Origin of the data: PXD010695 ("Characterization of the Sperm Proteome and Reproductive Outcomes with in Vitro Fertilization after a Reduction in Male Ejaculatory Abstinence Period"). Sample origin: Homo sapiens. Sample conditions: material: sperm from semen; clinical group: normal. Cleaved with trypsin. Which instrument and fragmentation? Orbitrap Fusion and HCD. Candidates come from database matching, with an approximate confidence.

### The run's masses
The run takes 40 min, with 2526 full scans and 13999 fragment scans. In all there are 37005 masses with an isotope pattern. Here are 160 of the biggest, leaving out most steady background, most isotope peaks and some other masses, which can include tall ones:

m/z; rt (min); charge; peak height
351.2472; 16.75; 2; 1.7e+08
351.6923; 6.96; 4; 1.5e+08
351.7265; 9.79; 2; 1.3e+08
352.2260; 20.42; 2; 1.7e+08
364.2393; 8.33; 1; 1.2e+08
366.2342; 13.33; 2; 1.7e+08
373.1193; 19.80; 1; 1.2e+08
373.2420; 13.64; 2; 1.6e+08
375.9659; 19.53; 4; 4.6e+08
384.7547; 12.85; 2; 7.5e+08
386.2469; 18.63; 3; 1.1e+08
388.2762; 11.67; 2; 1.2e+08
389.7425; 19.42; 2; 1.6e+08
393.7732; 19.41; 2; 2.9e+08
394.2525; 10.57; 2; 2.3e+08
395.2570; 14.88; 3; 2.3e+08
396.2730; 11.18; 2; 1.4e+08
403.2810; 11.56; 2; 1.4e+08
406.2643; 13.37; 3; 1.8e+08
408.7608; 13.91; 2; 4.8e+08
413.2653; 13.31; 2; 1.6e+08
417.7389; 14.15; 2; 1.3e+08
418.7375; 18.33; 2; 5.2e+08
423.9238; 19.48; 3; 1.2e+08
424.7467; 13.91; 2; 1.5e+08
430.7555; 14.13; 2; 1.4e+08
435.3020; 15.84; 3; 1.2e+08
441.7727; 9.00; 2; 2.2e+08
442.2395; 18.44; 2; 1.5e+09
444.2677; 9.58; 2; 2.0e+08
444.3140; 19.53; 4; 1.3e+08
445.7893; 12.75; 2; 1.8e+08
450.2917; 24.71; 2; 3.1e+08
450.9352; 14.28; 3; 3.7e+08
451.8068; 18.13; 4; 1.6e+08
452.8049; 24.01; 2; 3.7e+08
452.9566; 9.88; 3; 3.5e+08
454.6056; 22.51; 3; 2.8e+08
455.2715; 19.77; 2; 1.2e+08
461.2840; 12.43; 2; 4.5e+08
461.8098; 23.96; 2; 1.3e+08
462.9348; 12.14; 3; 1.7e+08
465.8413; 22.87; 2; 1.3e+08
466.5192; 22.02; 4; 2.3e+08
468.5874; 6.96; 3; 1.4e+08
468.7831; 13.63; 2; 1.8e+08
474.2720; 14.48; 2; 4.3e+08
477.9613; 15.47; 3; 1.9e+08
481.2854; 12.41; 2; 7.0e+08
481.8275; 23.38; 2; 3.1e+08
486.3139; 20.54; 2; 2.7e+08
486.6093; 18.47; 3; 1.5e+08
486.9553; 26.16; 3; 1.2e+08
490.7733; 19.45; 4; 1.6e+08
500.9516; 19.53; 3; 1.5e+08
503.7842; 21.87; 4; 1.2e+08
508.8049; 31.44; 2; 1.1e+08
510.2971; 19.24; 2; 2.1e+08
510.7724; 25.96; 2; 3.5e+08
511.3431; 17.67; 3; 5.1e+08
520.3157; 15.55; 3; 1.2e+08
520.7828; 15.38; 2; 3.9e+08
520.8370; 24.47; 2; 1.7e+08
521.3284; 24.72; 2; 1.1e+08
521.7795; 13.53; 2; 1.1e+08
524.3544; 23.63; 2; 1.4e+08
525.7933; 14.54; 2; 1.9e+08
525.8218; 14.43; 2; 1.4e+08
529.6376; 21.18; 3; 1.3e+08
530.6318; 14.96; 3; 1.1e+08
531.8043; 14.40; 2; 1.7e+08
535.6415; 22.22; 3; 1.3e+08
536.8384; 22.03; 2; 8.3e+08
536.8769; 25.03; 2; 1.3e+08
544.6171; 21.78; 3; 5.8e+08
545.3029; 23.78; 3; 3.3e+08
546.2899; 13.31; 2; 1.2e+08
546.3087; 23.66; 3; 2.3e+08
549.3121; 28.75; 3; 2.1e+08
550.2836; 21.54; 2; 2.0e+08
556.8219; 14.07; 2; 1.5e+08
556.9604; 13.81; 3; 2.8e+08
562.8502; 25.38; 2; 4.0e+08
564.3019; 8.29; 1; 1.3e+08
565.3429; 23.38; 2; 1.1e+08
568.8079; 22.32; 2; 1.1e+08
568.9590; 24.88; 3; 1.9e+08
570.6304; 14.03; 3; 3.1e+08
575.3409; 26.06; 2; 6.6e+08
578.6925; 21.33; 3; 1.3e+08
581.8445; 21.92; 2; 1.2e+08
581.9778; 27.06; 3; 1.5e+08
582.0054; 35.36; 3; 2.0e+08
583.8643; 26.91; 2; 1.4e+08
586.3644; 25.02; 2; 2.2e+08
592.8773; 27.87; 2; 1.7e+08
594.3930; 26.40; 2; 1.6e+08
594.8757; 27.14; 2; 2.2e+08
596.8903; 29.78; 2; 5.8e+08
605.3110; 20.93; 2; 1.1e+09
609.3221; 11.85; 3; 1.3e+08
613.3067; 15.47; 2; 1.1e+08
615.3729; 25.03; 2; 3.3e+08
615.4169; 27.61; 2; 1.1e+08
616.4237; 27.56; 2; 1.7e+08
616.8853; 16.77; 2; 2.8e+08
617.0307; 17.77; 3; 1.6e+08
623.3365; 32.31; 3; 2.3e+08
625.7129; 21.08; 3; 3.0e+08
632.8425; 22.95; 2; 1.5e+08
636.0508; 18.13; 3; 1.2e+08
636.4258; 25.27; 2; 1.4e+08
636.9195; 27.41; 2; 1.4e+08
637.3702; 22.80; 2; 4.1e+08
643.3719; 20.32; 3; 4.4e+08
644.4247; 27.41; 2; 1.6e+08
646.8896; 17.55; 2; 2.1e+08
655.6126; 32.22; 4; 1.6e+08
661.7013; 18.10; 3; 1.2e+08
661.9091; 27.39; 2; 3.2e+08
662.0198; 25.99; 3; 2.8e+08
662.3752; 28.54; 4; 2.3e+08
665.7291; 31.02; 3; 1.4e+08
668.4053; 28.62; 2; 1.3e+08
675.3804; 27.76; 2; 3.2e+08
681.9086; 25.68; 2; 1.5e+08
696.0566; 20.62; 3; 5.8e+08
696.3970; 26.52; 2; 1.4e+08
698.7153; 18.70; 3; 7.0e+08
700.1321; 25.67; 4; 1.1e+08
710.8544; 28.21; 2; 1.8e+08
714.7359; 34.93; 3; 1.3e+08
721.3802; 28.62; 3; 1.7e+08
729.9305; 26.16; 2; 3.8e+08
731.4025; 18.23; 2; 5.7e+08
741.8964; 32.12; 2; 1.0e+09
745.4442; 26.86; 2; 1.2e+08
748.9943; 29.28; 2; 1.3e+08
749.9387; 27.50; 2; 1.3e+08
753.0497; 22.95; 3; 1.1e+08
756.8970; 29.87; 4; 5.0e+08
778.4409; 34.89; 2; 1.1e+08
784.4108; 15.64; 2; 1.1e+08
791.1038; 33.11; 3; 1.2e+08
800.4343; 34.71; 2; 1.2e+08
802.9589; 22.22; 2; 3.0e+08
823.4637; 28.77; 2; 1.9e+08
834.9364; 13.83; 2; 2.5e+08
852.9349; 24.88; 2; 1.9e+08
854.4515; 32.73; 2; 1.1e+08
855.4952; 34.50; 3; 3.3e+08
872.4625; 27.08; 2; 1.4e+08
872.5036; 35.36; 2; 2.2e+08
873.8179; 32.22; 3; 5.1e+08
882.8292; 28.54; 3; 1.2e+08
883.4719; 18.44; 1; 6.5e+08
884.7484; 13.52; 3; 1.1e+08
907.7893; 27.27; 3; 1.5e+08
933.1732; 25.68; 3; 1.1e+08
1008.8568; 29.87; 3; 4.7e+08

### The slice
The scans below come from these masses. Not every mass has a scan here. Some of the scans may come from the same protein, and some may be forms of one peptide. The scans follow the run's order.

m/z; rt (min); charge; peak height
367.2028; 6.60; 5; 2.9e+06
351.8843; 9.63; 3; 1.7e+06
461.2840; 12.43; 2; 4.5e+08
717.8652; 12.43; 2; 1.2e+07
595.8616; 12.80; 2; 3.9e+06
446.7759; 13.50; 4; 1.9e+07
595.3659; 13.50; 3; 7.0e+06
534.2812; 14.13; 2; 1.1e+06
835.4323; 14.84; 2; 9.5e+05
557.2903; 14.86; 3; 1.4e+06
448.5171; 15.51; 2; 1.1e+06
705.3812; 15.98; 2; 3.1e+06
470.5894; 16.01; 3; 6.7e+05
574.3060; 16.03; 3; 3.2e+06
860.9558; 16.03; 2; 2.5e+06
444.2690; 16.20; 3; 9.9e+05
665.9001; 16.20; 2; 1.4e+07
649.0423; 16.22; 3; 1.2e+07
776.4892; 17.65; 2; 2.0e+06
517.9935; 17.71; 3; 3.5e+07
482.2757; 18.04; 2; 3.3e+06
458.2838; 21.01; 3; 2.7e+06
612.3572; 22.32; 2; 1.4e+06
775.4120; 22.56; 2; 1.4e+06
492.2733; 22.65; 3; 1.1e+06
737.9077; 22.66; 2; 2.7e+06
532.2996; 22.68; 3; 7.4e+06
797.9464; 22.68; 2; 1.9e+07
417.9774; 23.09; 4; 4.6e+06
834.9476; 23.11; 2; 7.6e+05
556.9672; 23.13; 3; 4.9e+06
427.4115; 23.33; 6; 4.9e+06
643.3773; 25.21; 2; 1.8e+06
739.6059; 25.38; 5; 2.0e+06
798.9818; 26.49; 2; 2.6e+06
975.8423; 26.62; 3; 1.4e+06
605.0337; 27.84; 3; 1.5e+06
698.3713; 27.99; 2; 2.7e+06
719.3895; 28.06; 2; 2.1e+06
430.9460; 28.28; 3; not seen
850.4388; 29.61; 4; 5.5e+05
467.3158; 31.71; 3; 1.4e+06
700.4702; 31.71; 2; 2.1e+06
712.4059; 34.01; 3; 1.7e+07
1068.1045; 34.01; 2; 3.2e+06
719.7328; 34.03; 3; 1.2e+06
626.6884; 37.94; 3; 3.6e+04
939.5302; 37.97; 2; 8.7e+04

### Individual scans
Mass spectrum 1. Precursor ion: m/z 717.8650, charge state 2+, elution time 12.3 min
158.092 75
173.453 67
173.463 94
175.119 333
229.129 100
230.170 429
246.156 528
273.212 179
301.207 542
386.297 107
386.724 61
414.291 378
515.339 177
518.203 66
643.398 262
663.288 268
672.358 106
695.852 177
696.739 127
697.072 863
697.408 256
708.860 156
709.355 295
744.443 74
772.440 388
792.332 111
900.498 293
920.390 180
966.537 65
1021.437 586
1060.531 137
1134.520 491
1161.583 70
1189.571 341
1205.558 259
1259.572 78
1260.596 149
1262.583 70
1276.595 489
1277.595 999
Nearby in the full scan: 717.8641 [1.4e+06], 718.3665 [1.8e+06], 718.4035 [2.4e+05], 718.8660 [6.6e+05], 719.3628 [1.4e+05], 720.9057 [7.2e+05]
Peak labels: 1021.437 [y8]; 301.207 [b1]; 246.156 [y2]; 1134.520 [y9]; 230.170 [whole tag]; 772.440 [b5]; 414.291 [b2]; 1189.571 [b8]; 175.119 [y1]; 709.355 [prec-NH3²⁺]; 900.498 [b6]; 663.288 [y5]; 643.398 [b4]; 920.390 [y7]; 273.212 [a1]; 515.339 [b3]; 708.860 [prec-H2O²⁺]; 1060.531 [b7]; 792.332 [y6]; 386.297 [a2]; 229.129 [y2-NH3]; 158.092 [y1-NH3]; 744.443 [a5]; 1161.583 [a8]; 518.203 [y4-NH3]
Best hit: [TMT6plex]-AITQEQC[Carbamidomethyl]EAR [99%]

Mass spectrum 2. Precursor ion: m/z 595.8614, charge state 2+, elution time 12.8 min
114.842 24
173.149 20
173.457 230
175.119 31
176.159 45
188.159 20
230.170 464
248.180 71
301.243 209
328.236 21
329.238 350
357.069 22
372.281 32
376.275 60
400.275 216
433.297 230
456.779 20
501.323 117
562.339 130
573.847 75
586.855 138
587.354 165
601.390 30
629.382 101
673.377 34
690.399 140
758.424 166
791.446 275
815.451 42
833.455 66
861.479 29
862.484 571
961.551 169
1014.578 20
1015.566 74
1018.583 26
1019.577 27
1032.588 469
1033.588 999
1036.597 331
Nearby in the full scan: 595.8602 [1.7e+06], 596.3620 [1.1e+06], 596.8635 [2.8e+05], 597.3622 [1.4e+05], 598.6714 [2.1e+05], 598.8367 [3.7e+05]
Peak labels: 862.484 [y6]; 230.170 [whole tag]; 329.238 [b1]; 791.446 [y5]; 433.297 [y2]; 400.275 [b2]; 301.243 [a1]; 758.424 [b5]; 587.354 [prec-H2O²⁺+i]; 690.399 [y4]; 586.855 [prec-H2O²⁺]; 562.339 [y3]; 501.323 [b3]; 629.382 [b4]; 376.275 [y1]; 815.451 [b6]; 673.377 [y4-NH3]; 372.281 [a2]; 601.390 [a4]
Best hit: [TMT6plex]-VATQEGK[TMT6plex] [99%]

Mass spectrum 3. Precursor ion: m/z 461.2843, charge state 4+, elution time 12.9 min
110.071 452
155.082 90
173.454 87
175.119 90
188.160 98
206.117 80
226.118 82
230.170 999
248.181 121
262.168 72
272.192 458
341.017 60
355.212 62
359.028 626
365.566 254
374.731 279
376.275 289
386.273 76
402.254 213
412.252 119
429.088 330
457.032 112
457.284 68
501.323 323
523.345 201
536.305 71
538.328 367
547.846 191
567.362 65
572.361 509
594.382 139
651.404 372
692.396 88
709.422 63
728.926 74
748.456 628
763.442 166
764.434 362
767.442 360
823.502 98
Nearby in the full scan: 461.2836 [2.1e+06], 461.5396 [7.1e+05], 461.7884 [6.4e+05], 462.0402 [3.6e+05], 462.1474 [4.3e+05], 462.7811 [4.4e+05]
Peak labels: no assignments
Best hit: unidentified

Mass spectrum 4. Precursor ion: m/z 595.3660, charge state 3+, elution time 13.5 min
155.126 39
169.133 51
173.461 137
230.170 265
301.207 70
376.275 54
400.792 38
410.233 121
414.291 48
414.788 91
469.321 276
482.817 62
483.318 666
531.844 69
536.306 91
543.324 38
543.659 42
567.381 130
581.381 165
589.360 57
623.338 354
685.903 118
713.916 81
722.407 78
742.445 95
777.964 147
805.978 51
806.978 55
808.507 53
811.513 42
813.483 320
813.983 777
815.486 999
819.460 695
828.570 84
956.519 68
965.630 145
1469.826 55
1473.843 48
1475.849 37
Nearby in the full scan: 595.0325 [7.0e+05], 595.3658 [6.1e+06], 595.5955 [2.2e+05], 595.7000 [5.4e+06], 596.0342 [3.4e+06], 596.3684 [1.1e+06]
Peak labels: 819.460 [y5]; 483.318 [b5²⁺]; 623.338 [y3]; 230.170 [whole tag]; 581.381 [b7²⁺]; 965.630 [b5]; 410.233 [y5²⁺]; 685.903 [y8²⁺]; 742.445 [y9²⁺]; 414.788 [b4²⁺]; 536.306 [y2]; 828.570 [b4]; 722.407 [y4]; 301.207 [b1]; 531.844 [b6²⁺]; 956.519 [y6]; 589.360 [prec-H2O³⁺]; 376.275 [y1]; 414.291 [b2]
Best hit: [TMT6plex]-ALGK[TMT6plex]HPVSC[Carbamidomethyl]K[TMT6plex] [99%]

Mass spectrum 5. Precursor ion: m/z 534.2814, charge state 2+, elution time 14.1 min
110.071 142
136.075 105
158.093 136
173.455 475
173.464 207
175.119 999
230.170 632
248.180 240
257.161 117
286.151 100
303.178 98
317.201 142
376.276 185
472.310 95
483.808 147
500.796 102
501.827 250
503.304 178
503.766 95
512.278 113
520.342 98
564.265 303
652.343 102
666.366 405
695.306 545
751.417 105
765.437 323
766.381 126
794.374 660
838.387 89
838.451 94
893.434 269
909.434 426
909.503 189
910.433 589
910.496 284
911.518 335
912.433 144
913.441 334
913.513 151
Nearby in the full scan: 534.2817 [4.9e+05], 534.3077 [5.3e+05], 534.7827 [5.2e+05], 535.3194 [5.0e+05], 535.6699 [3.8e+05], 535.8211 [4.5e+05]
Peak labels: 175.119 [y1]; 794.374 [b5]; 230.170 [whole tag]; 695.306 [b4]; 564.265 [b3]; 893.434 [b6]; 317.201 [b1]; 158.093 [y1-NH3]; 766.381 [a5]; 257.161 [y2-NH3]
Best hit: [TMT6plex]-SSC[Carbamidomethyl]MVVR [99%]

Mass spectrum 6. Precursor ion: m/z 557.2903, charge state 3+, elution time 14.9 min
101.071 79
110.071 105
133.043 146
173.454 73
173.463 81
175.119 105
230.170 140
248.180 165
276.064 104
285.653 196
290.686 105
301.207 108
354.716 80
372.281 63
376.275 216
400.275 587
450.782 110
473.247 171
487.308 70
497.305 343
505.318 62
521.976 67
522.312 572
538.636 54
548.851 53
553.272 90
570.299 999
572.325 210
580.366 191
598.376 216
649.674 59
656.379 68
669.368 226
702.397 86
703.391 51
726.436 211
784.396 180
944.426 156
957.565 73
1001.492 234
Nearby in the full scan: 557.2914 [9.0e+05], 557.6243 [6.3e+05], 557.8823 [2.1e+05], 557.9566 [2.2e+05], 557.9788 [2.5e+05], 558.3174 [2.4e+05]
Peak labels: 570.299 [y5]; 400.275 [b2]; 1001.492 [b7]; 669.368 [y6]; 598.376 [b4]; 726.436 [b5]; 285.653 [y5²⁺]; 580.366 [b4-H2O]; 784.396 [y7]; 473.247 [y4]; 944.426 [y8]; 133.043 [immonium C(cam)]; 230.170 [whole tag]; 301.207 [b1]; 175.119 [y1]; 276.064 [internal-C[Carbamidomethyl]D]; 553.272 [y5-NH3]; 101.071 [immonium Q]; 372.281 [a2]
Best hit: [TMT6plex]-AVPTQC[Carbamidomethyl]DVPPNSR [99%]

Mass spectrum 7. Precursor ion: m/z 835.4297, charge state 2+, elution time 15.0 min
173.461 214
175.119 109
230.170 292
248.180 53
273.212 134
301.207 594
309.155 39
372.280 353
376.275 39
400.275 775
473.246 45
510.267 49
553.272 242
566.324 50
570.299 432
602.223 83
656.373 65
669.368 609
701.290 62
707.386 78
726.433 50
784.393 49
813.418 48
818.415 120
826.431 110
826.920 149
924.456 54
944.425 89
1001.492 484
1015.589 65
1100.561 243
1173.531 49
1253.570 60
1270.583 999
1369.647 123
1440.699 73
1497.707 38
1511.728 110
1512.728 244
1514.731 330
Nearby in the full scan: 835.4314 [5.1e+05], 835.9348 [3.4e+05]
Same neutral mass as scan 6, at another charge and at about the same time. The peaks in common include that scan's b5, b7, y1, y4, y5, y6, y7 and y8.
Peak labels: 1270.583 [y11]; 400.275 [b2]; 669.368 [y6]; 301.207 [b1]; 1001.492 [b7]; 570.299 [y5]; 372.280 [a2]; 230.170 [whole tag]; 1100.561 [b8]; 553.272 [y5-NH3]; 826.920 [prec-NH3²⁺]; 273.212 [a1]; 1369.647 [y12]; 826.431 [prec-H2O²⁺]; 175.119 [y1]; 944.425 [y8]; 602.223 [internal-PTQC[Carbamidomethyl]D]; 701.290 [internal-PTQC[Carbamidomethyl]DV]; 726.433 [b5]; 784.393 [y7]; 1173.531 [y10]; 473.246 [y4]; 309.155 [internal-PPN]
Best hit: [TMT6plex]-AVPTQC[Carbamidomethyl]DVPPNSR [99%]

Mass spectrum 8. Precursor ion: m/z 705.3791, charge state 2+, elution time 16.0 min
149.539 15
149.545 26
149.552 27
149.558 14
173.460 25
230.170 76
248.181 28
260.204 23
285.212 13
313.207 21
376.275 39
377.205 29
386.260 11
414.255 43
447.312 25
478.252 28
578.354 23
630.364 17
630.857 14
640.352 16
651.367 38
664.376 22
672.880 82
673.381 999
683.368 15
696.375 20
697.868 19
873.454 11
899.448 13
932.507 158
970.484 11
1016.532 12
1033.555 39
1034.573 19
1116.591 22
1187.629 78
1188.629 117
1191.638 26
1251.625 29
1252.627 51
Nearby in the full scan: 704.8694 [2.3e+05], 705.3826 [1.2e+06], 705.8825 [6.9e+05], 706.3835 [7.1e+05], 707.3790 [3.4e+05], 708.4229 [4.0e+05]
Peak labels: 673.381 [prec-CH4SO²⁺]; 932.507 [y6]; 230.170 [whole tag]; 414.255 [b2-CH4SO]; 376.275 [y1]; 1033.555 [y7]; 377.205 [b1]; 478.252 [b2]; 447.312 [y2]; 578.354 [y3]; 696.375 [prec-H2O²⁺]; 640.352 [b4-CH4SO]; 899.448 [b6-CH4SO]; 1016.532 [y7-NH3]; 970.484 [b7-CH4SO]
Best hit: [TMT6plex]-M[Oxidation]TPEQMAK[TMT6plex] [99%]

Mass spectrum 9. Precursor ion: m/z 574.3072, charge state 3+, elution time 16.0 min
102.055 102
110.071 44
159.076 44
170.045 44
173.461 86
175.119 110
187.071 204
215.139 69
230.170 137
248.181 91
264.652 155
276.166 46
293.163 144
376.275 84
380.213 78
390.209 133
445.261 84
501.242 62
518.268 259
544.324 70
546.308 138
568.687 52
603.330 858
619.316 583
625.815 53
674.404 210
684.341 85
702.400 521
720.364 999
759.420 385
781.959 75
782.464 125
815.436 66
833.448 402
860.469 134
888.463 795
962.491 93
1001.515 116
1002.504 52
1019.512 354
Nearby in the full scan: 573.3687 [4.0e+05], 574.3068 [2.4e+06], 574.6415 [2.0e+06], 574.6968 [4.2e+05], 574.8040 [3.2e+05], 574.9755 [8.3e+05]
Peak labels: 720.364 [y6]; 603.330 [b4]; 888.463 [b7]; 619.316 [y5]; 702.400 [b5]; 833.448 [y7]; 759.420 [b6]; 1019.512 [y9]; 518.268 [y4]; 674.404 [a5]; 187.071 [internal-GE]; 546.308 [b3]; 230.170 [whole tag]; 860.469 [a7]; 390.209 [y3]; 175.119 [y1]; 102.055 [immonium E]; 962.491 [y8]; 445.261 [b2]; 215.139 [internal-LT]; 815.436 [y7-H2O]; 501.242 [y4-NH3]; 276.166 [y2]; 159.076 [internal-TG]
Best hit: [TMT6plex]-SQTGVGELTTQNTR [99%]

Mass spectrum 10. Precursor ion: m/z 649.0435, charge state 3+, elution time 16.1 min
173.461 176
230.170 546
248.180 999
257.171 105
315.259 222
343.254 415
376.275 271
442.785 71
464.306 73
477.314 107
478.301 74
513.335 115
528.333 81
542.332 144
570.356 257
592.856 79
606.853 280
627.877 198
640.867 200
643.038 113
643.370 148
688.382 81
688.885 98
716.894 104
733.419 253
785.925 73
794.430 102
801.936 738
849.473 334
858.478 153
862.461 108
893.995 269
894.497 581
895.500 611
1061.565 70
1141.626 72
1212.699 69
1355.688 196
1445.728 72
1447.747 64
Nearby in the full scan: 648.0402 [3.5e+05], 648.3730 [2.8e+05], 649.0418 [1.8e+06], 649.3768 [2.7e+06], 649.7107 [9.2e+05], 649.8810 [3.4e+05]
Peak labels: no assignments
Best hit: not identified

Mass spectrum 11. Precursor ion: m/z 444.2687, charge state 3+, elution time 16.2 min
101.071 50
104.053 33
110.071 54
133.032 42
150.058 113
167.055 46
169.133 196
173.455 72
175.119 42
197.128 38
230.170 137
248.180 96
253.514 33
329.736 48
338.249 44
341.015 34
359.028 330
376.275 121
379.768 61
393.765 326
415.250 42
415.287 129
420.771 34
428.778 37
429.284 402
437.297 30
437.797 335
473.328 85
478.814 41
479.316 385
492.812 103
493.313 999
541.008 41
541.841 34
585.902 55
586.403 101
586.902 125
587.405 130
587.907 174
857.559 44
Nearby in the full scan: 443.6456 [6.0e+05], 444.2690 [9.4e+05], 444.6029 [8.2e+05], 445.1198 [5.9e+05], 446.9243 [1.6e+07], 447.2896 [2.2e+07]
Peak labels: 493.313 [b5²⁺]; 429.284 [b4²⁺]; 393.765 [b3²⁺]; 230.170 [whole tag]; 150.058 [y1]; 101.071 [immonium Q]; 329.736 [b2²⁺]; 857.559 [b4]; 420.771 [b4-NH3²⁺]; 541.841 [b6²⁺]; 104.053 [immonium M]
Best hit: [TMT6plex]-K[TMT6plex]AQAQPVM [99%]

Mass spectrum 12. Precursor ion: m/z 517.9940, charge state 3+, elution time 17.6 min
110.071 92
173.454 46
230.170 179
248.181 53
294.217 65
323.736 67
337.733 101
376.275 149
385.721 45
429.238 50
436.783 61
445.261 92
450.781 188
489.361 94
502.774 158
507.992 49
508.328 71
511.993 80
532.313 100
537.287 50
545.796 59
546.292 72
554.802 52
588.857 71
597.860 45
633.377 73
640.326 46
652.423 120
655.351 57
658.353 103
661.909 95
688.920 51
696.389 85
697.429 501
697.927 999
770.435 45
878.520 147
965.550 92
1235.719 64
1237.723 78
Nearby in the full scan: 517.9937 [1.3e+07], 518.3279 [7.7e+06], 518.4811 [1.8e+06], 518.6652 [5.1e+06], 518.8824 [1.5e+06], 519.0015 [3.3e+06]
Peak labels: 450.781 [b4²⁺]; 230.170 [whole tag]; 376.275 [y1]; 878.520 [y5]; 652.423 [y3]; 337.733 [b2²⁺]; 532.313 [b5²⁺]; 489.361 [y2]; 965.550 [y6]; 511.993 [prec-H2O³⁺]; 588.857 [b6²⁺]; 294.217 [b1²⁺]
Best hit: [TMT6plex]-K[TMT6plex]SPEYLK[TMT6plex] [99%]

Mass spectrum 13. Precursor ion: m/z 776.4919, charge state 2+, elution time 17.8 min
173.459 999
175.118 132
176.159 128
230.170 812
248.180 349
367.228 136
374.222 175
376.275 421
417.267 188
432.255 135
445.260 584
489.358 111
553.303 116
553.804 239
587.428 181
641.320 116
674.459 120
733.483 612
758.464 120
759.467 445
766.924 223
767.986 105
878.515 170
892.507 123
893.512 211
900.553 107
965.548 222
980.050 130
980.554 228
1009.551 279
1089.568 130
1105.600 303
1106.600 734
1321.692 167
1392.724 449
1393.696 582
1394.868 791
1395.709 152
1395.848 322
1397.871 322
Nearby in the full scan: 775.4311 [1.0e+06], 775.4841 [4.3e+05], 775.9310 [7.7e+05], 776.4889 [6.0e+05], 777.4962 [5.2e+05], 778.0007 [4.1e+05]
Same neutral mass as scan 12, at another charge and at about the same time. Shared peaks include that scan's y1, y2, y5 and y6.
Peak labels: 230.170 [whole tag]; 376.275 [y1]; 965.548 [y6]; 587.428 [b1]; 878.515 [y5]; 674.459 [b2]; 489.358 [y2]; 900.553 [b4]
Best hit: [TMT6plex]-K[TMT6plex]SPEYLK[TMT6plex] [90%]
Probable co-eluting peptide: [TMT6plex]-GSAPPGPVPEGSIR (2+), giving 175.118 [y1]; 374.222 [b2]; 432.255 [y4]; 445.260 [b3]; 892.507 [b8]; 1105.600 [y11]

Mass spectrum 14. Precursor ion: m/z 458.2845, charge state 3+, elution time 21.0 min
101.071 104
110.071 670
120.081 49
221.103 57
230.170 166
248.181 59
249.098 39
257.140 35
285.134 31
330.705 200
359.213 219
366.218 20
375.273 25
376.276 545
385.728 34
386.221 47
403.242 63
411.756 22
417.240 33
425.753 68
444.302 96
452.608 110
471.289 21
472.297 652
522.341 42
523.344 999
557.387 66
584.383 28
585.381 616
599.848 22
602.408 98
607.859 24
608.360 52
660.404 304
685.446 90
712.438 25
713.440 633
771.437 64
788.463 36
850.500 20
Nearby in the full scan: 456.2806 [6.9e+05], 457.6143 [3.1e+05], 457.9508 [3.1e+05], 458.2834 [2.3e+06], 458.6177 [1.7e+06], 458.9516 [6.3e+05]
Peak labels: 523.344 [y2]; 110.071 [immonium H]; 472.297 [b2]; 713.440 [b4]; 585.381 [b3]; 376.276 [y1]; 660.404 [y3]; 359.213 [b1]; 330.705 [y3²⁺]; 230.170 [whole tag]; 452.608 [prec-NH3³⁺]; 101.071 [immonium Q]; 444.302 [a2]; 685.446 [a4]; 425.753 [b5²⁺]; 557.387 [a3]; 771.437 [y4-NH3]; 120.081 [immonium F]; 386.221 [y4-NH3²⁺]; 788.463 [y4]; 257.140 [internal-HF-CO]; 417.240 [b5-NH3²⁺]; 285.134 [internal-HF]; 850.500 [b5]
Best hit: [TMT6plex]-EIIQHFK[TMT6plex] [99%]

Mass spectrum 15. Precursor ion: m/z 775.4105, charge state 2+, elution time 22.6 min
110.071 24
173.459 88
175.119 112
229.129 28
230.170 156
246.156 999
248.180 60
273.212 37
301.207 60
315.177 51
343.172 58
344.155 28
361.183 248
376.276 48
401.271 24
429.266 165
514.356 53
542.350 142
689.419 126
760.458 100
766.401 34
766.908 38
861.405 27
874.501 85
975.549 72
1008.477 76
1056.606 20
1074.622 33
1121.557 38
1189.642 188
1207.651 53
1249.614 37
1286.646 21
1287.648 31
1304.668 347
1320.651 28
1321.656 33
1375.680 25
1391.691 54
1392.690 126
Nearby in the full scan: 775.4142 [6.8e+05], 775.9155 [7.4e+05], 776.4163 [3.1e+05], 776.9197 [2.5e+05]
Peak labels: 246.156 [y2]; 1304.668 [b10]; 361.183 [y3]; 1189.642 [b9]; 429.266 [b2]; 230.170 [whole tag]; 542.350 [b3]; 689.419 [b4]; 175.119 [y1]; 760.458 [b5]; 874.501 [b6]; 1008.477 [y9]; 975.549 [b7]; 301.207 [b1]; 343.172 [y3-H2O]; 514.356 [a3]; 1121.557 [y10]; 766.908 [prec-H2O²⁺+i]; 273.212 [a1]; 1249.614 [y11]; 766.401 [prec-H2O²⁺]; 1074.622 [b8]; 1287.648 [b10-NH3]; 344.155 [y3-NH3]; 229.129 [y2-NH3]; 861.405 [y8]; 401.271 [a2]; 1286.646 [b10-H2O]; 1056.606 [b8-H2O]
Best hit: [TMT6plex]-AQIFANTVDN[Deamidated]AR [99%]

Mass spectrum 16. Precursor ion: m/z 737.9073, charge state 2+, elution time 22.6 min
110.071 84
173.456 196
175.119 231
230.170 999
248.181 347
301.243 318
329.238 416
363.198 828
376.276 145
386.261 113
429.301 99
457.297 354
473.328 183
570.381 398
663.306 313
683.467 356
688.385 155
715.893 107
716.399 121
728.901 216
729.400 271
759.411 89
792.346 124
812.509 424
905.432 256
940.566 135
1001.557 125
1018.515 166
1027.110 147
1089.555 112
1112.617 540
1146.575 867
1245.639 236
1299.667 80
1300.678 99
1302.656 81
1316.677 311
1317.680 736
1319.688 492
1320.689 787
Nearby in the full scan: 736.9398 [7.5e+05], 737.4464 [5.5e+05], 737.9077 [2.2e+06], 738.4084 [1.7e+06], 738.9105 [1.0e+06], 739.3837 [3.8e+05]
Peak labels: 230.170 [whole tag]; 1146.575 [y11]; 363.198 [y3]; 1112.617 [b9]; 812.509 [b6]; 329.238 [b1]; 570.381 [b4]; 683.467 [b5]; 457.297 [b3]; 301.243 [a1]; 663.306 [y6]; 729.400 [prec-NH3²⁺]; 905.432 [y8]; 175.119 [y1]; 728.901 [prec-H2O²⁺]; 1018.515 [y9]; 940.566 [b7]; 792.346 [y7]; 386.261 [b2]; 1089.555 [y10]; 429.301 [a3]
Best hit: [TMT6plex]-VGAILEQGDTSR [99%]

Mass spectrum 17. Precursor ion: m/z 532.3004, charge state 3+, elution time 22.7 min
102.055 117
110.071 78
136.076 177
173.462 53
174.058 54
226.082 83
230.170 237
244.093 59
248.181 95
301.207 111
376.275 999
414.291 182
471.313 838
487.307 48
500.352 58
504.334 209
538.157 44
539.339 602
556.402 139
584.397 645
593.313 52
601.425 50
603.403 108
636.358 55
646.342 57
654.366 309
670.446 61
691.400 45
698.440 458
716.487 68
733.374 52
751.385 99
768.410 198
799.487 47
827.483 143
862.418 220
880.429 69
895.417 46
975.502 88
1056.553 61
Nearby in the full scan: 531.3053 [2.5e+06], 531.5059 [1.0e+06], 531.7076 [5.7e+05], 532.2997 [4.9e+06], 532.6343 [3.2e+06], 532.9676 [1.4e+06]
Peak labels: 376.275 [y1]; 471.313 [b3]; 584.397 [b4]; 539.339 [y2]; 698.440 [b5]; 654.366 [y3]; 230.170 [whole tag]; 768.410 [y4]; 414.291 [b2]; 136.076 [immonium Y]; 827.483 [b6]; 556.402 [a4]; 102.055 [immonium E]; 301.207 [b1]; 751.385 [y4-NH3]; 226.082 [internal-NE-H2O]; 880.429 [y5-NH3]; 670.446 [a5]; 1056.553 [b8]; 244.093 [internal-NE]; 636.358 [y3-H2O]; 799.487 [a6]
Best hit: [TMT6plex]-ALGLNENDYK[TMT6plex] [99%]

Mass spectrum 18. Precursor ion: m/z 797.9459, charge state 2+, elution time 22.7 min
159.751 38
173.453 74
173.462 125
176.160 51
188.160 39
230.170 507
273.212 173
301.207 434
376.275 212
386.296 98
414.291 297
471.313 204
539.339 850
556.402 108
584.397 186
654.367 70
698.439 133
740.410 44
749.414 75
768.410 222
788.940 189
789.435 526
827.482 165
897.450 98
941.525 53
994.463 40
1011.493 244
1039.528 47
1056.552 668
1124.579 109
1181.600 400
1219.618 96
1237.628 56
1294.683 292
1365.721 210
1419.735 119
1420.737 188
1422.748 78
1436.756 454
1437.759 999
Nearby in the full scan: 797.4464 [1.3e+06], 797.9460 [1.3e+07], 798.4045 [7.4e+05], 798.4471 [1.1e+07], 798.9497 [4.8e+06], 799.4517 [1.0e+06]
The same neutral mass as scan 17, in a different charge state and at about the same time. Recurring here: that scan's b4, b5, b6, b8, y1, y2, y3 and y4.
Peak labels: 539.339 [y2]; 1056.552 [b8]; 789.435 [prec-NH3²⁺]; 230.170 [whole tag]; 301.207 [b1]; 1181.600 [y8]; 414.291 [b2]; 1294.683 [y9]; 1011.493 [y6]; 768.410 [y4]; 376.275 [y1]; 471.313 [b3]; 788.940 [prec-H2O²⁺]; 584.397 [b4]; 273.212 [a1]; 827.482 [b6]; 698.439 [b5]; 1124.579 [y7]; 556.402 [a4]; 386.296 [a2]; 897.450 [y5]; 1219.618 [b9]; 654.367 [y3]; 941.525 [b7]; 1039.528 [b8-NH3]; 994.463 [y6-NH3]
Best hit: [TMT6plex]-ALGLNENDYK[TMT6plex] [99%]

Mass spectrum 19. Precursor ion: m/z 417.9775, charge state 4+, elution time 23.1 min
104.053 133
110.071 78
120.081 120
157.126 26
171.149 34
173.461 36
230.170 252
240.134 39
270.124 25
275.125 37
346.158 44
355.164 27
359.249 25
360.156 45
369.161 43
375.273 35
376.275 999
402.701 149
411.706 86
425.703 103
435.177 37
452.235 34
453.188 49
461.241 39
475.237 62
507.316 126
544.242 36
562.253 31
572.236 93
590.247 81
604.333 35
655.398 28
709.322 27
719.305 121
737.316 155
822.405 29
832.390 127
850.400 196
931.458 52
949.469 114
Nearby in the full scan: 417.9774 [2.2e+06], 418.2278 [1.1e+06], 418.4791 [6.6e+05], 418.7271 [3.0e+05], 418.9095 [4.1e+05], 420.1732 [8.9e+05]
Peak labels: 376.275 [y1]; 230.170 [whole tag]; 850.400 [b6]; 737.316 [b5]; 104.053 [immonium M]; 832.390 [b6-H2O]; 507.316 [y2]; 719.305 [b5-H2O]; 120.081 [immonium F]; 949.469 [b7]; 425.703 [b6²⁺]; 572.236 [b4-H2O]; 590.247 [b4]; 110.071 [immonium H]; 475.237 [b7²⁺]; 931.458 [b7-H2O]; 453.188 [b3]; 360.156 [b5-H2O²⁺]; 369.161 [b5²⁺]; 435.177 [b3-H2O]; 275.125 [internal-HH]; 604.333 [y3-NH3]; 562.253 [a4]; 822.405 [a6]; 709.322 [a5]; 359.249 [y1-NH3]
Best hit: EWHHFLVVNMK[TMT6plex] [99%]

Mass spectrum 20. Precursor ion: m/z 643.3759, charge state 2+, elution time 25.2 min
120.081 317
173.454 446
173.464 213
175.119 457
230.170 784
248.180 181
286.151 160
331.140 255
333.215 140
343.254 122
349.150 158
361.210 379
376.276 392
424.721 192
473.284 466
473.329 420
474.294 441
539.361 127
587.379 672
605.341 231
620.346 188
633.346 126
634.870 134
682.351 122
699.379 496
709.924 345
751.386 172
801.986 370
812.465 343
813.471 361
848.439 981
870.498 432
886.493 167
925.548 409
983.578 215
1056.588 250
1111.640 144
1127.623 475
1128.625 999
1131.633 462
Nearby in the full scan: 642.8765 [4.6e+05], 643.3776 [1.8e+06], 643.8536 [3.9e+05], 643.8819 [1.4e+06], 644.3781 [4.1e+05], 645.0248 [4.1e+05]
Peak labels: 230.170 [whole tag]; 587.379 [b3]; 699.379 [y6]; 473.284 [y4]; 175.119 [y1]; 474.294 [b2]; 870.498 [b6]; 925.548 [y8]; 361.210 [b1]; 813.471 [b5]; 812.465 [y7]; 983.578 [b7]; 286.151 [y2-NH3]; 1111.640 [b8]; 333.215 [a1]; 634.870 [prec-NH3²⁺]; 682.351 [y6-NH3]
Best hit: [TMT6plex]-MILPEGIQR [90%]

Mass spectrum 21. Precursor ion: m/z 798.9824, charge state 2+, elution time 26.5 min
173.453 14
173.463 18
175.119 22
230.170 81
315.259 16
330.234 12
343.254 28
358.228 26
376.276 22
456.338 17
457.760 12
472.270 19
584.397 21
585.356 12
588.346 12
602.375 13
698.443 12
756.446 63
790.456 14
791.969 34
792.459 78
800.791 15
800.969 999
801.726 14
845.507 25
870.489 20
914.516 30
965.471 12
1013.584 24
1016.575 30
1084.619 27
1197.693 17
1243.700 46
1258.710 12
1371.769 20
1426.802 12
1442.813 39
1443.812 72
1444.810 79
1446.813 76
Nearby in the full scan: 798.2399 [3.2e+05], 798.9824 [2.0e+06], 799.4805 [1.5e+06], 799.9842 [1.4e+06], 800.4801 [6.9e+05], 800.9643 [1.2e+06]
Peak labels: no assignments
Best hit: not identified

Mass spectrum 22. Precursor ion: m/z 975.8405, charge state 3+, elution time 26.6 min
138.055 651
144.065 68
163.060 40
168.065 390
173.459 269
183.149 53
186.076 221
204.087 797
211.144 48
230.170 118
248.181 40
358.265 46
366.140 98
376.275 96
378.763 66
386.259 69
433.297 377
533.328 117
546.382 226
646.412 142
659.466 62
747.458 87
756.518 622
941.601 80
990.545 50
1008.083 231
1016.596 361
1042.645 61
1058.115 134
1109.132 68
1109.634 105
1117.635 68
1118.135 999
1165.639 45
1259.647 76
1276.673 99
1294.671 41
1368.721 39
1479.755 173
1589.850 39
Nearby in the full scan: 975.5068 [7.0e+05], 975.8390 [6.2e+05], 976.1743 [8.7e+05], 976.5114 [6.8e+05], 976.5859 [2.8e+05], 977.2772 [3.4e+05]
Peak labels: 1118.135 [Y1²⁺]; 204.087 [ox HexNAc]; 138.055 [ox HexNAc fragment]; 756.518 [y5]; 168.065 [ox HexNAc-2H2O]; 433.297 [y2]; 1016.596 [Y0²⁺]; 546.382 [y3]; 186.076 [ox HexNAc-H2O]; 646.412 [b4]; 230.170 [whole tag]; 533.328 [b3]; 1276.673 [b10]; 366.140 [ox HexHexNAc]; 376.275 [y1]; 747.458 [b5]; 941.601 [y7]; 1259.647 [b10-NH3]; 386.259 [b2]; 144.065 [ox HexNAc fragment]; 378.763 [y5²⁺]; 659.466 [y4]; 1042.645 [y8]; 183.149 [internal-PL-CO]; 990.545 [b7]; 211.144 [internal-PL]; 358.265 [a2]
Best hit: [TMT6plex]-GVFITN[Glycan:HexNAc2Hex3]ETGQPLIGK[TMT6plex] as its M+1 isotope [90%]

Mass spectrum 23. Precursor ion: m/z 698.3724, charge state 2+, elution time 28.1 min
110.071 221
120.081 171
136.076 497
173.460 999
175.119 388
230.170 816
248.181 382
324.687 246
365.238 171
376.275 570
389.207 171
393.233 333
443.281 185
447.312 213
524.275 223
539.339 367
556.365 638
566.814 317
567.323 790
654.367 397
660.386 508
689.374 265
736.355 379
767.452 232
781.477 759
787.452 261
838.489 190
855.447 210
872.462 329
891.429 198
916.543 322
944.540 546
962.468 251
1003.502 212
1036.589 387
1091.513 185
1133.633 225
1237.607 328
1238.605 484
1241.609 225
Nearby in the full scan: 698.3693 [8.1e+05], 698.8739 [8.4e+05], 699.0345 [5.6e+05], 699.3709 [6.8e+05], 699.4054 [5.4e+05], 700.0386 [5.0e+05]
Peak labels: 230.170 [whole tag]; 660.386 [y5]; 136.076 [immonium Y]; 175.119 [y1]; 736.355 [b4]; 393.233 [b1]; 872.462 [y7]; 524.275 [b2]; 1003.502 [y8]; 855.447 [y7-NH3]; 365.238 [a1]
Best hit: [TMT6plex]-YMPDIC[Carbamidomethyl]VIR [99%]

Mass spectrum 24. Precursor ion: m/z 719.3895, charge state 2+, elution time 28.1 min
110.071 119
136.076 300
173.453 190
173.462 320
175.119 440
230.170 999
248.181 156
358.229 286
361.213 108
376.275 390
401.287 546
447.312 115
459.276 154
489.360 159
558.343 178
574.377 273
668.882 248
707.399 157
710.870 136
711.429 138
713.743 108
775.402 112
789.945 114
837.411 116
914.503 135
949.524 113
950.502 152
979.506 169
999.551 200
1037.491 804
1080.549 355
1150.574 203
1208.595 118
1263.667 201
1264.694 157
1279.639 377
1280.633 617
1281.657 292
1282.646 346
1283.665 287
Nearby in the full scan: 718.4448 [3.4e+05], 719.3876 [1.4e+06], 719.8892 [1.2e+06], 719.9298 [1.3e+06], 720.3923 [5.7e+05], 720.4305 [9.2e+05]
Peak labels: 230.170 [whole tag]; 1037.491 [b7]; 401.287 [y3]; 175.119 [y1]; 1080.549 [y9]; 358.229 [b1]; 1150.574 [b8]; 1263.667 [b9]; 558.343 [b3]; 979.506 [y8]; 459.276 [b2]; 710.870 [prec-NH3²⁺]; 775.402 [b5]
Best hit: [TMT6plex]-QTVC[Carbamidomethyl]GFDLLR [99%]

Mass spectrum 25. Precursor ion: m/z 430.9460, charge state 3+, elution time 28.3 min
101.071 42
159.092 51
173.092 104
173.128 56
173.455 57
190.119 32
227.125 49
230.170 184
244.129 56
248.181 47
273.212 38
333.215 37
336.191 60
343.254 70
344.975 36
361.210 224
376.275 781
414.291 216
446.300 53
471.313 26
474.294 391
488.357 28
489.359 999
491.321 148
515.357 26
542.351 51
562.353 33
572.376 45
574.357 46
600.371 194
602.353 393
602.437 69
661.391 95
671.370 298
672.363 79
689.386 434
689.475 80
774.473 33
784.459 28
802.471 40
Peak labels: 489.359 [y2]; 376.275 [y1]; 689.386 [b4]; 602.353 [b3]; 474.294 [b2]; 671.370 [b4-H2O]; 361.210 [b1]; 230.170 [whole tag]; 661.391 [a4]; 689.475 [y4]; 672.363 [b4-NH3]; 446.300 [a2]; 574.357 [a3]; 101.071 [immonium Q]; 802.471 [b5]; 333.215 [a1]; 774.473 [a5]; 784.459 [b5-H2O]
Best hit: [TMT6plex]-MLQSLLK[TMT6plex] [98%]

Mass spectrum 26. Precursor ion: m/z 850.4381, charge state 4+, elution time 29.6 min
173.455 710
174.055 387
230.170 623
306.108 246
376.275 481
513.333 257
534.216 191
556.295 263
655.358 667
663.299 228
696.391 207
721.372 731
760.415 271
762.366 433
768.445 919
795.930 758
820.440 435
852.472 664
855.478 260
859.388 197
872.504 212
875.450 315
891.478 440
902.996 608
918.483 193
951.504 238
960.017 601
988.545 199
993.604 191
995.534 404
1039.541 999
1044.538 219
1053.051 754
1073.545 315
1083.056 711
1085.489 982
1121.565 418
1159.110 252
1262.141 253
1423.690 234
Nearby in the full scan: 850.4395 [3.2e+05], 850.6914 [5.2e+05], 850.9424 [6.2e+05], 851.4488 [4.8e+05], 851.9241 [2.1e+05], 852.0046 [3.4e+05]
Peak labels: 1039.541 [y16²⁺]; 1085.489 [y9]; 721.372 [b4]; 1083.056 [y17²⁺]; 230.170 [whole tag]; 891.478 [b6]; 820.440 [b5]; 1121.565 [b8]; 1423.690 [y12]; 988.545 [b14²⁺]; 859.388 [y7]
Best hit: [TMT6plex]-TFQDVATEISPEK[TMT6plex]APLQPETSADFYR [90%]

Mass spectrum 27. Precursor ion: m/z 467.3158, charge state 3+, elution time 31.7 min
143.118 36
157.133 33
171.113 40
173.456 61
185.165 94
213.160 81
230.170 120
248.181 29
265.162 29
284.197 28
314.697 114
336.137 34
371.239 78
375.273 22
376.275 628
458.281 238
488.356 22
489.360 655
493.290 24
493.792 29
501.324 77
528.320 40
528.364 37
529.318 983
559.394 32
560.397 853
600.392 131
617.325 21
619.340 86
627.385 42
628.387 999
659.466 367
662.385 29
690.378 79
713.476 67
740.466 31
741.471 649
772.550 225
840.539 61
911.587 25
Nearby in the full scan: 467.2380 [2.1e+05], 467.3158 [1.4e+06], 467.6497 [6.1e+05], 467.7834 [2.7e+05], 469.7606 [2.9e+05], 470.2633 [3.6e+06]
Peak labels: 560.397 [y3]; 489.360 [y2]; 376.275 [y1]; 659.466 [y4]; 772.550 [y5]; 230.170 [whole tag]; 185.165 [internal-LV-CO]; 213.160 [internal-LV]; 171.113 [internal-VA]; 143.118 [internal-VA-CO]; 284.197 [internal-LVA]; 911.587 [b6]
Best hit: [TMT6plex]-LERLVALK[TMT6plex] [90%]

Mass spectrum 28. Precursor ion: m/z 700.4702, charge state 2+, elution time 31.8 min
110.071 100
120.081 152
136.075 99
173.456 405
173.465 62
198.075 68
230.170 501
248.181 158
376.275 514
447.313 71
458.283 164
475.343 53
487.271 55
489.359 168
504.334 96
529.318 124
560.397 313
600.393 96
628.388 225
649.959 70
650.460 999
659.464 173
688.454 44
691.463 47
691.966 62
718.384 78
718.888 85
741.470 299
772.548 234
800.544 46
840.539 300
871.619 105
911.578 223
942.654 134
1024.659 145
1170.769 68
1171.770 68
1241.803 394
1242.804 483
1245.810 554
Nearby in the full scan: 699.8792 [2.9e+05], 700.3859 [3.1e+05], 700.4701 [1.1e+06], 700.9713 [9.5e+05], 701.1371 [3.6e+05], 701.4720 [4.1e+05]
Same neutral mass as scan 27, at another charge and at about the same time. Recurring here: scan 27's b6, y1, y2, y3, y4 and y5.
Peak labels: 376.275 [y1]; 230.170 [whole tag]; 560.397 [y3]; 840.539 [b5]; 741.470 [b4]; 772.548 [y5]; 628.388 [b3]; 911.578 [b6]; 659.464 [y4]; 489.359 [y2]; 1024.659 [b7]; 600.393 [a3]; 504.334 [b7-NH3²⁺]; 691.966 [prec-NH3²⁺]; 691.463 [prec-H2O²⁺]
Best hit: [TMT6plex]-LERLVALK[TMT6plex] [90%]

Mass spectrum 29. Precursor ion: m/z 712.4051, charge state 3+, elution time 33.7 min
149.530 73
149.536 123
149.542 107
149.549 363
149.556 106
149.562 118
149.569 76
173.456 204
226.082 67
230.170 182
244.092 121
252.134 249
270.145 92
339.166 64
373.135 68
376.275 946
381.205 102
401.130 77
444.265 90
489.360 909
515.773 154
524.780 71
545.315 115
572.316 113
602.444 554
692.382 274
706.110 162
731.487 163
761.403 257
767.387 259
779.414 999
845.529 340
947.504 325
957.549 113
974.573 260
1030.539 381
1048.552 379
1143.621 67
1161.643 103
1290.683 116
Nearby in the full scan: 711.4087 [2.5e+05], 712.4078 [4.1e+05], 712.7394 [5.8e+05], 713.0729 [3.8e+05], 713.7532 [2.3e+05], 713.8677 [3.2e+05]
Peak labels: 779.414 [b5]; 376.275 [y1]; 489.360 [y2]; 602.444 [y3]; 1030.539 [b8-H2O]; 1048.552 [b8]; 845.529 [y5]; 947.504 [b7]; 692.382 [b4]; 974.573 [y6]; 761.403 [b5-H2O]; 252.134 [internal-PAT-H2O]; 230.170 [whole tag]; 731.487 [y4]; 244.092 [internal-EN]; 1290.683 [b10]; 545.315 [b3]; 957.549 [y6-NH3]; 1161.643 [b9]; 270.145 [internal-PAT]; 444.265 [b2]; 373.135 [internal-ENE]; 226.082 [internal-EN-H2O]; 1143.621 [b9-H2O]
Best hit: [TMT6plex]-DVTFSPATIENELIK[TMT6plex] [99%]

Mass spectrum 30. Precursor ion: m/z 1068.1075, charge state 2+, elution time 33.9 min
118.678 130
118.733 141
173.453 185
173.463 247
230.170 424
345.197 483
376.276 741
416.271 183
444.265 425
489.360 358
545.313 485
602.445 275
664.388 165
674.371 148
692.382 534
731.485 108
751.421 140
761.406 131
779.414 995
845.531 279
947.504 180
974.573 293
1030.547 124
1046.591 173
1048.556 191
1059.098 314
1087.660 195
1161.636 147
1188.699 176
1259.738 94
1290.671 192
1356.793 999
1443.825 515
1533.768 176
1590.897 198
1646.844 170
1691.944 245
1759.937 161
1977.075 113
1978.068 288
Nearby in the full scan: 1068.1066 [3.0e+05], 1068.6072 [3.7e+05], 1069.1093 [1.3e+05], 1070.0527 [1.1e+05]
The same neutral mass as scan 29, at another charge and at about the same time. The peaks in common include that scan's b9, b10, y1, y2, y3, y4, y5 and y6.
Peak labels: 1356.793 [y10]; 779.414 [b5]; 376.276 [y1]; 692.382 [b4]; 1443.825 [y11]; 545.313 [b3]; 345.197 [b1]; 444.265 [b2]; 230.170 [whole tag]; 489.360 [y2]; 1059.098 [prec-H2O²⁺]; 974.573 [y6]; 845.531 [y5]; 602.445 [y3]; 1691.944 [y13]; 1590.897 [y12]; 1087.660 [y7]; 1290.671 [b10]; 1048.556 [b8]; 416.271 [a2]; 947.504 [b7]; 1188.699 [y8]; 1533.768 [b12]; 1646.844 [b13]; 664.388 [a4]; 1759.937 [b14]; 674.371 [b4-H2O]; 1161.636 [b9]; 751.421 [a5]; 761.406 [b5-H2O]; 1030.547 [b8-H2O]; 731.485 [y4]; 1259.738 [y9]
Best hit: [TMT6plex]-DVTFSPATIENELIK[TMT6plex] [99%]

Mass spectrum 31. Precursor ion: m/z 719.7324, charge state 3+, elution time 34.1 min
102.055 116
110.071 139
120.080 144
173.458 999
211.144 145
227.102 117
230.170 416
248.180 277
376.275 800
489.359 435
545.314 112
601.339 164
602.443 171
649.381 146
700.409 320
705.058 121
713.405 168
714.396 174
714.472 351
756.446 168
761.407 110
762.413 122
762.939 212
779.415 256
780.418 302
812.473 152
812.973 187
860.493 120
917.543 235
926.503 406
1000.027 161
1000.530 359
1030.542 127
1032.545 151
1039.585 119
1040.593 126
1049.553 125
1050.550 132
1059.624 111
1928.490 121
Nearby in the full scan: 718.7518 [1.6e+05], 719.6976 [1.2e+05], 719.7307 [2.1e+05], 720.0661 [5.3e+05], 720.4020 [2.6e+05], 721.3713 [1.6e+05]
Peak labels: 376.275 [y1]; 489.359 [y2]; 230.170 [whole tag]; 779.415 [b5]; 602.443 [y3]; 120.080 [immonium F]; 1030.542 [b8-H2O]; 102.055 [immonium E]; 545.314 [b3]; 761.407 [b5-H2O]
Best hit: [TMT6plex]-DVTFSPATIENELIK[TMT6plex] + a sodium ion in place of a proton (+21.982 Da) (site open) [40%]; alternatively something else [60%]

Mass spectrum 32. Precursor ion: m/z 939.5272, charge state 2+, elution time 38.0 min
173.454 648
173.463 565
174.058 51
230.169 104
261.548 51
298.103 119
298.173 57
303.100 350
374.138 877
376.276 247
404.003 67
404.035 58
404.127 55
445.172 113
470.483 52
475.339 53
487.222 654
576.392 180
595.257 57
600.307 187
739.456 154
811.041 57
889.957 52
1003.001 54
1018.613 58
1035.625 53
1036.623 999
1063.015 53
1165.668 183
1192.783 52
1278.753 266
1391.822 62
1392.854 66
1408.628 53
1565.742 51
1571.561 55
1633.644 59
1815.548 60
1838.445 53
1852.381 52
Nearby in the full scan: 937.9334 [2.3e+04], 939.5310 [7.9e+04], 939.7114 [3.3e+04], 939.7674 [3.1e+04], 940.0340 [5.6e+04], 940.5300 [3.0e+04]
Peak labels: 1036.623 [y7]; 374.138 [b3]; 487.222 [b4]; 303.100 [b2]; 1278.753 [y9]; 376.276 [y1]; 600.307 [b5]; 1165.668 [y8]; 576.392 [y3]; 739.456 [y4]; 230.169 [whole tag]; 1018.613 [y7-H2O]; 475.339 [y2]; 174.058 [b1]
Best hit: [Acetyl]-MEALILEPSLYTVK[TMT6plex] [99%]

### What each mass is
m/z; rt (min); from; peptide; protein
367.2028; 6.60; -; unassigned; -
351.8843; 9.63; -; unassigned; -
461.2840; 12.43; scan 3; unassigned; -
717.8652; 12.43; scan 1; [TMT6plex]-AITQEQC[Carbamidomethyl]EAR; GAA
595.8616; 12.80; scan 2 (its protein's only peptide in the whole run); [TMT6plex]-VATQEGK[TMT6plex]; GGCT (rests on one peptide)
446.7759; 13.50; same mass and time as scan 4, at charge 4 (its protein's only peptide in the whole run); [TMT6plex]-ALGK[TMT6plex]HPVSC[Carbamidomethyl]K[TMT6plex]; HADH (rests on one peptide)
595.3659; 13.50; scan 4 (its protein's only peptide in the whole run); [TMT6plex]-ALGK[TMT6plex]HPVSC[Carbamidomethyl]K[TMT6plex]; HADH (rests on one peptide)
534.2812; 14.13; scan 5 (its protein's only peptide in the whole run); [TMT6plex]-SSC[Carbamidomethyl]MVVR; BLTP3A (rests on one peptide)
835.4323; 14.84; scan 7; [TMT6plex]-AVPTQC[Carbamidomethyl]DVPPNSR; GAA
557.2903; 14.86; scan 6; [TMT6plex]-AVPTQC[Carbamidomethyl]DVPPNSR; GAA
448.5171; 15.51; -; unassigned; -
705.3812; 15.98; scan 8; [TMT6plex]-M[Oxidation]TPEQMAK[TMT6plex]; MYO6
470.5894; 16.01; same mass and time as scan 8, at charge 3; [TMT6plex]-M[Oxidation]TPEQMAK[TMT6plex]; MYO6
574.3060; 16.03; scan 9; [TMT6plex]-SQTGVGELTTQNTR; EXOC4
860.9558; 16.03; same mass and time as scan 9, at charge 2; [TMT6plex]-SQTGVGELTTQNTR; EXOC4
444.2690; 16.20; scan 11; [TMT6plex]-K[TMT6plex]AQAQPVM; ATP5PB
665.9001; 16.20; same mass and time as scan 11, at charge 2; [TMT6plex]-K[TMT6plex]AQAQPVM; ATP5PB
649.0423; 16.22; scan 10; unassigned; -
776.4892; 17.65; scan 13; [TMT6plex]-K[TMT6plex]SPEYLK[TMT6plex]; MYO6
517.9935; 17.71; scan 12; [TMT6plex]-K[TMT6plex]SPEYLK[TMT6plex]; MYO6
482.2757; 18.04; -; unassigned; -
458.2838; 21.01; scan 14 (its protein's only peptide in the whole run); [TMT6plex]-EIIQHFK[TMT6plex]; FTSJ1 (rests on one peptide)
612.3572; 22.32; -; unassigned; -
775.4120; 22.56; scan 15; [TMT6plex]-AQIFANTVDN[Deamidated]AR; KRT18 (or a close relative)
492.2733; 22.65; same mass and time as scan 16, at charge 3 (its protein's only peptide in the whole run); [TMT6plex]-VGAILEQGDTSR; GP2 (or a close relative) (rests on one peptide)
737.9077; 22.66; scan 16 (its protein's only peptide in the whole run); [TMT6plex]-VGAILEQGDTSR; GP2 (or a close relative) (rests on one peptide)
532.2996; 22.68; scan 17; [TMT6plex]-ALGLNENDYK[TMT6plex]; MYO6
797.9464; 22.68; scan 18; [TMT6plex]-ALGLNENDYK[TMT6plex]; MYO6
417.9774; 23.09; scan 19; EWHHFLVVNMK[TMT6plex]; PEBP1
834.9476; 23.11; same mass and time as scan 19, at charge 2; EWHHFLVVNMK[TMT6plex]; PEBP1
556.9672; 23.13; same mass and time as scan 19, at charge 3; EWHHFLVVNMK[TMT6plex]; PEBP1
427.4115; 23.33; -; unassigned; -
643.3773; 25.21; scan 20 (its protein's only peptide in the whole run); [TMT6plex]-MILPEGIQR; ASCC3 (rests on one peptide)
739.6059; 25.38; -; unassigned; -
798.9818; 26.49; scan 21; unassigned; -
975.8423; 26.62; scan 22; [TMT6plex]-GVFITN[Glycan:HexNAc2Hex3]ETGQPLIGK[TMT6plex] as its M+1 isotope; GAA
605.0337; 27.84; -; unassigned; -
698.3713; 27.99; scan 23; [TMT6plex]-YMPDIC[Carbamidomethyl]VIR; USP9X (or a close relative)
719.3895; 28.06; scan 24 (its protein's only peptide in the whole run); [TMT6plex]-QTVC[Carbamidomethyl]GFDLLR; PPIP5K1 (or a close relative) (rests on one peptide)
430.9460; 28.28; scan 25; [TMT6plex]-MLQSLLK[TMT6plex]; MYO6 (or a close relative)
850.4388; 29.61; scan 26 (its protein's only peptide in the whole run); [TMT6plex]-TFQDVATEISPEK[TMT6plex]APLQPETSADFYR; DNAAF19 (rests on one peptide)
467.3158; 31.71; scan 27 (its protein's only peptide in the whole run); [TMT6plex]-LERLVALK[TMT6plex]; REELD1 (rests on one peptide)
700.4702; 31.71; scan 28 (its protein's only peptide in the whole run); [TMT6plex]-LERLVALK[TMT6plex]; REELD1 (rests on one peptide)
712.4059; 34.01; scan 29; [TMT6plex]-DVTFSPATIENELIK[TMT6plex]; MANF
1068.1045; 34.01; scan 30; [TMT6plex]-DVTFSPATIENELIK[TMT6plex]; MANF
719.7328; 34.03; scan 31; [TMT6plex]-DVTFSPATIENELIK[TMT6plex] with a sodium ion in place of a proton (+21.982 Da) (unlocalised) (only a guess); MANF, if the peptide is right
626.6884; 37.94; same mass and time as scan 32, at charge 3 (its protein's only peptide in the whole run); [Acetyl]-MEALILEPSLYTVK[TMT6plex]; COPZ1 (rests on one peptide)
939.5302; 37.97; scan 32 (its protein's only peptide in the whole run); [Acetyl]-MEALILEPSLYTVK[TMT6plex]; COPZ1 (rests on one peptide)

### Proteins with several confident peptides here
- Scans 1, 6, 7 and 22: 3 peptides of Lysosomal alpha-glucosidase (GAA, P10253). These scans cover residues 77-89, 97-106 and 465-479 of its 952 residues.
- Scans 8, 12, 13, 17, 18 and 25: 4 peptides of Unconventional myosin-VI (MYO6, Q9UM54). These scans cover residues 296-302, 741-750, 1053-1060 and 1288-1294 of its 1294 residues. 1 of the peptides could also come from a close relative.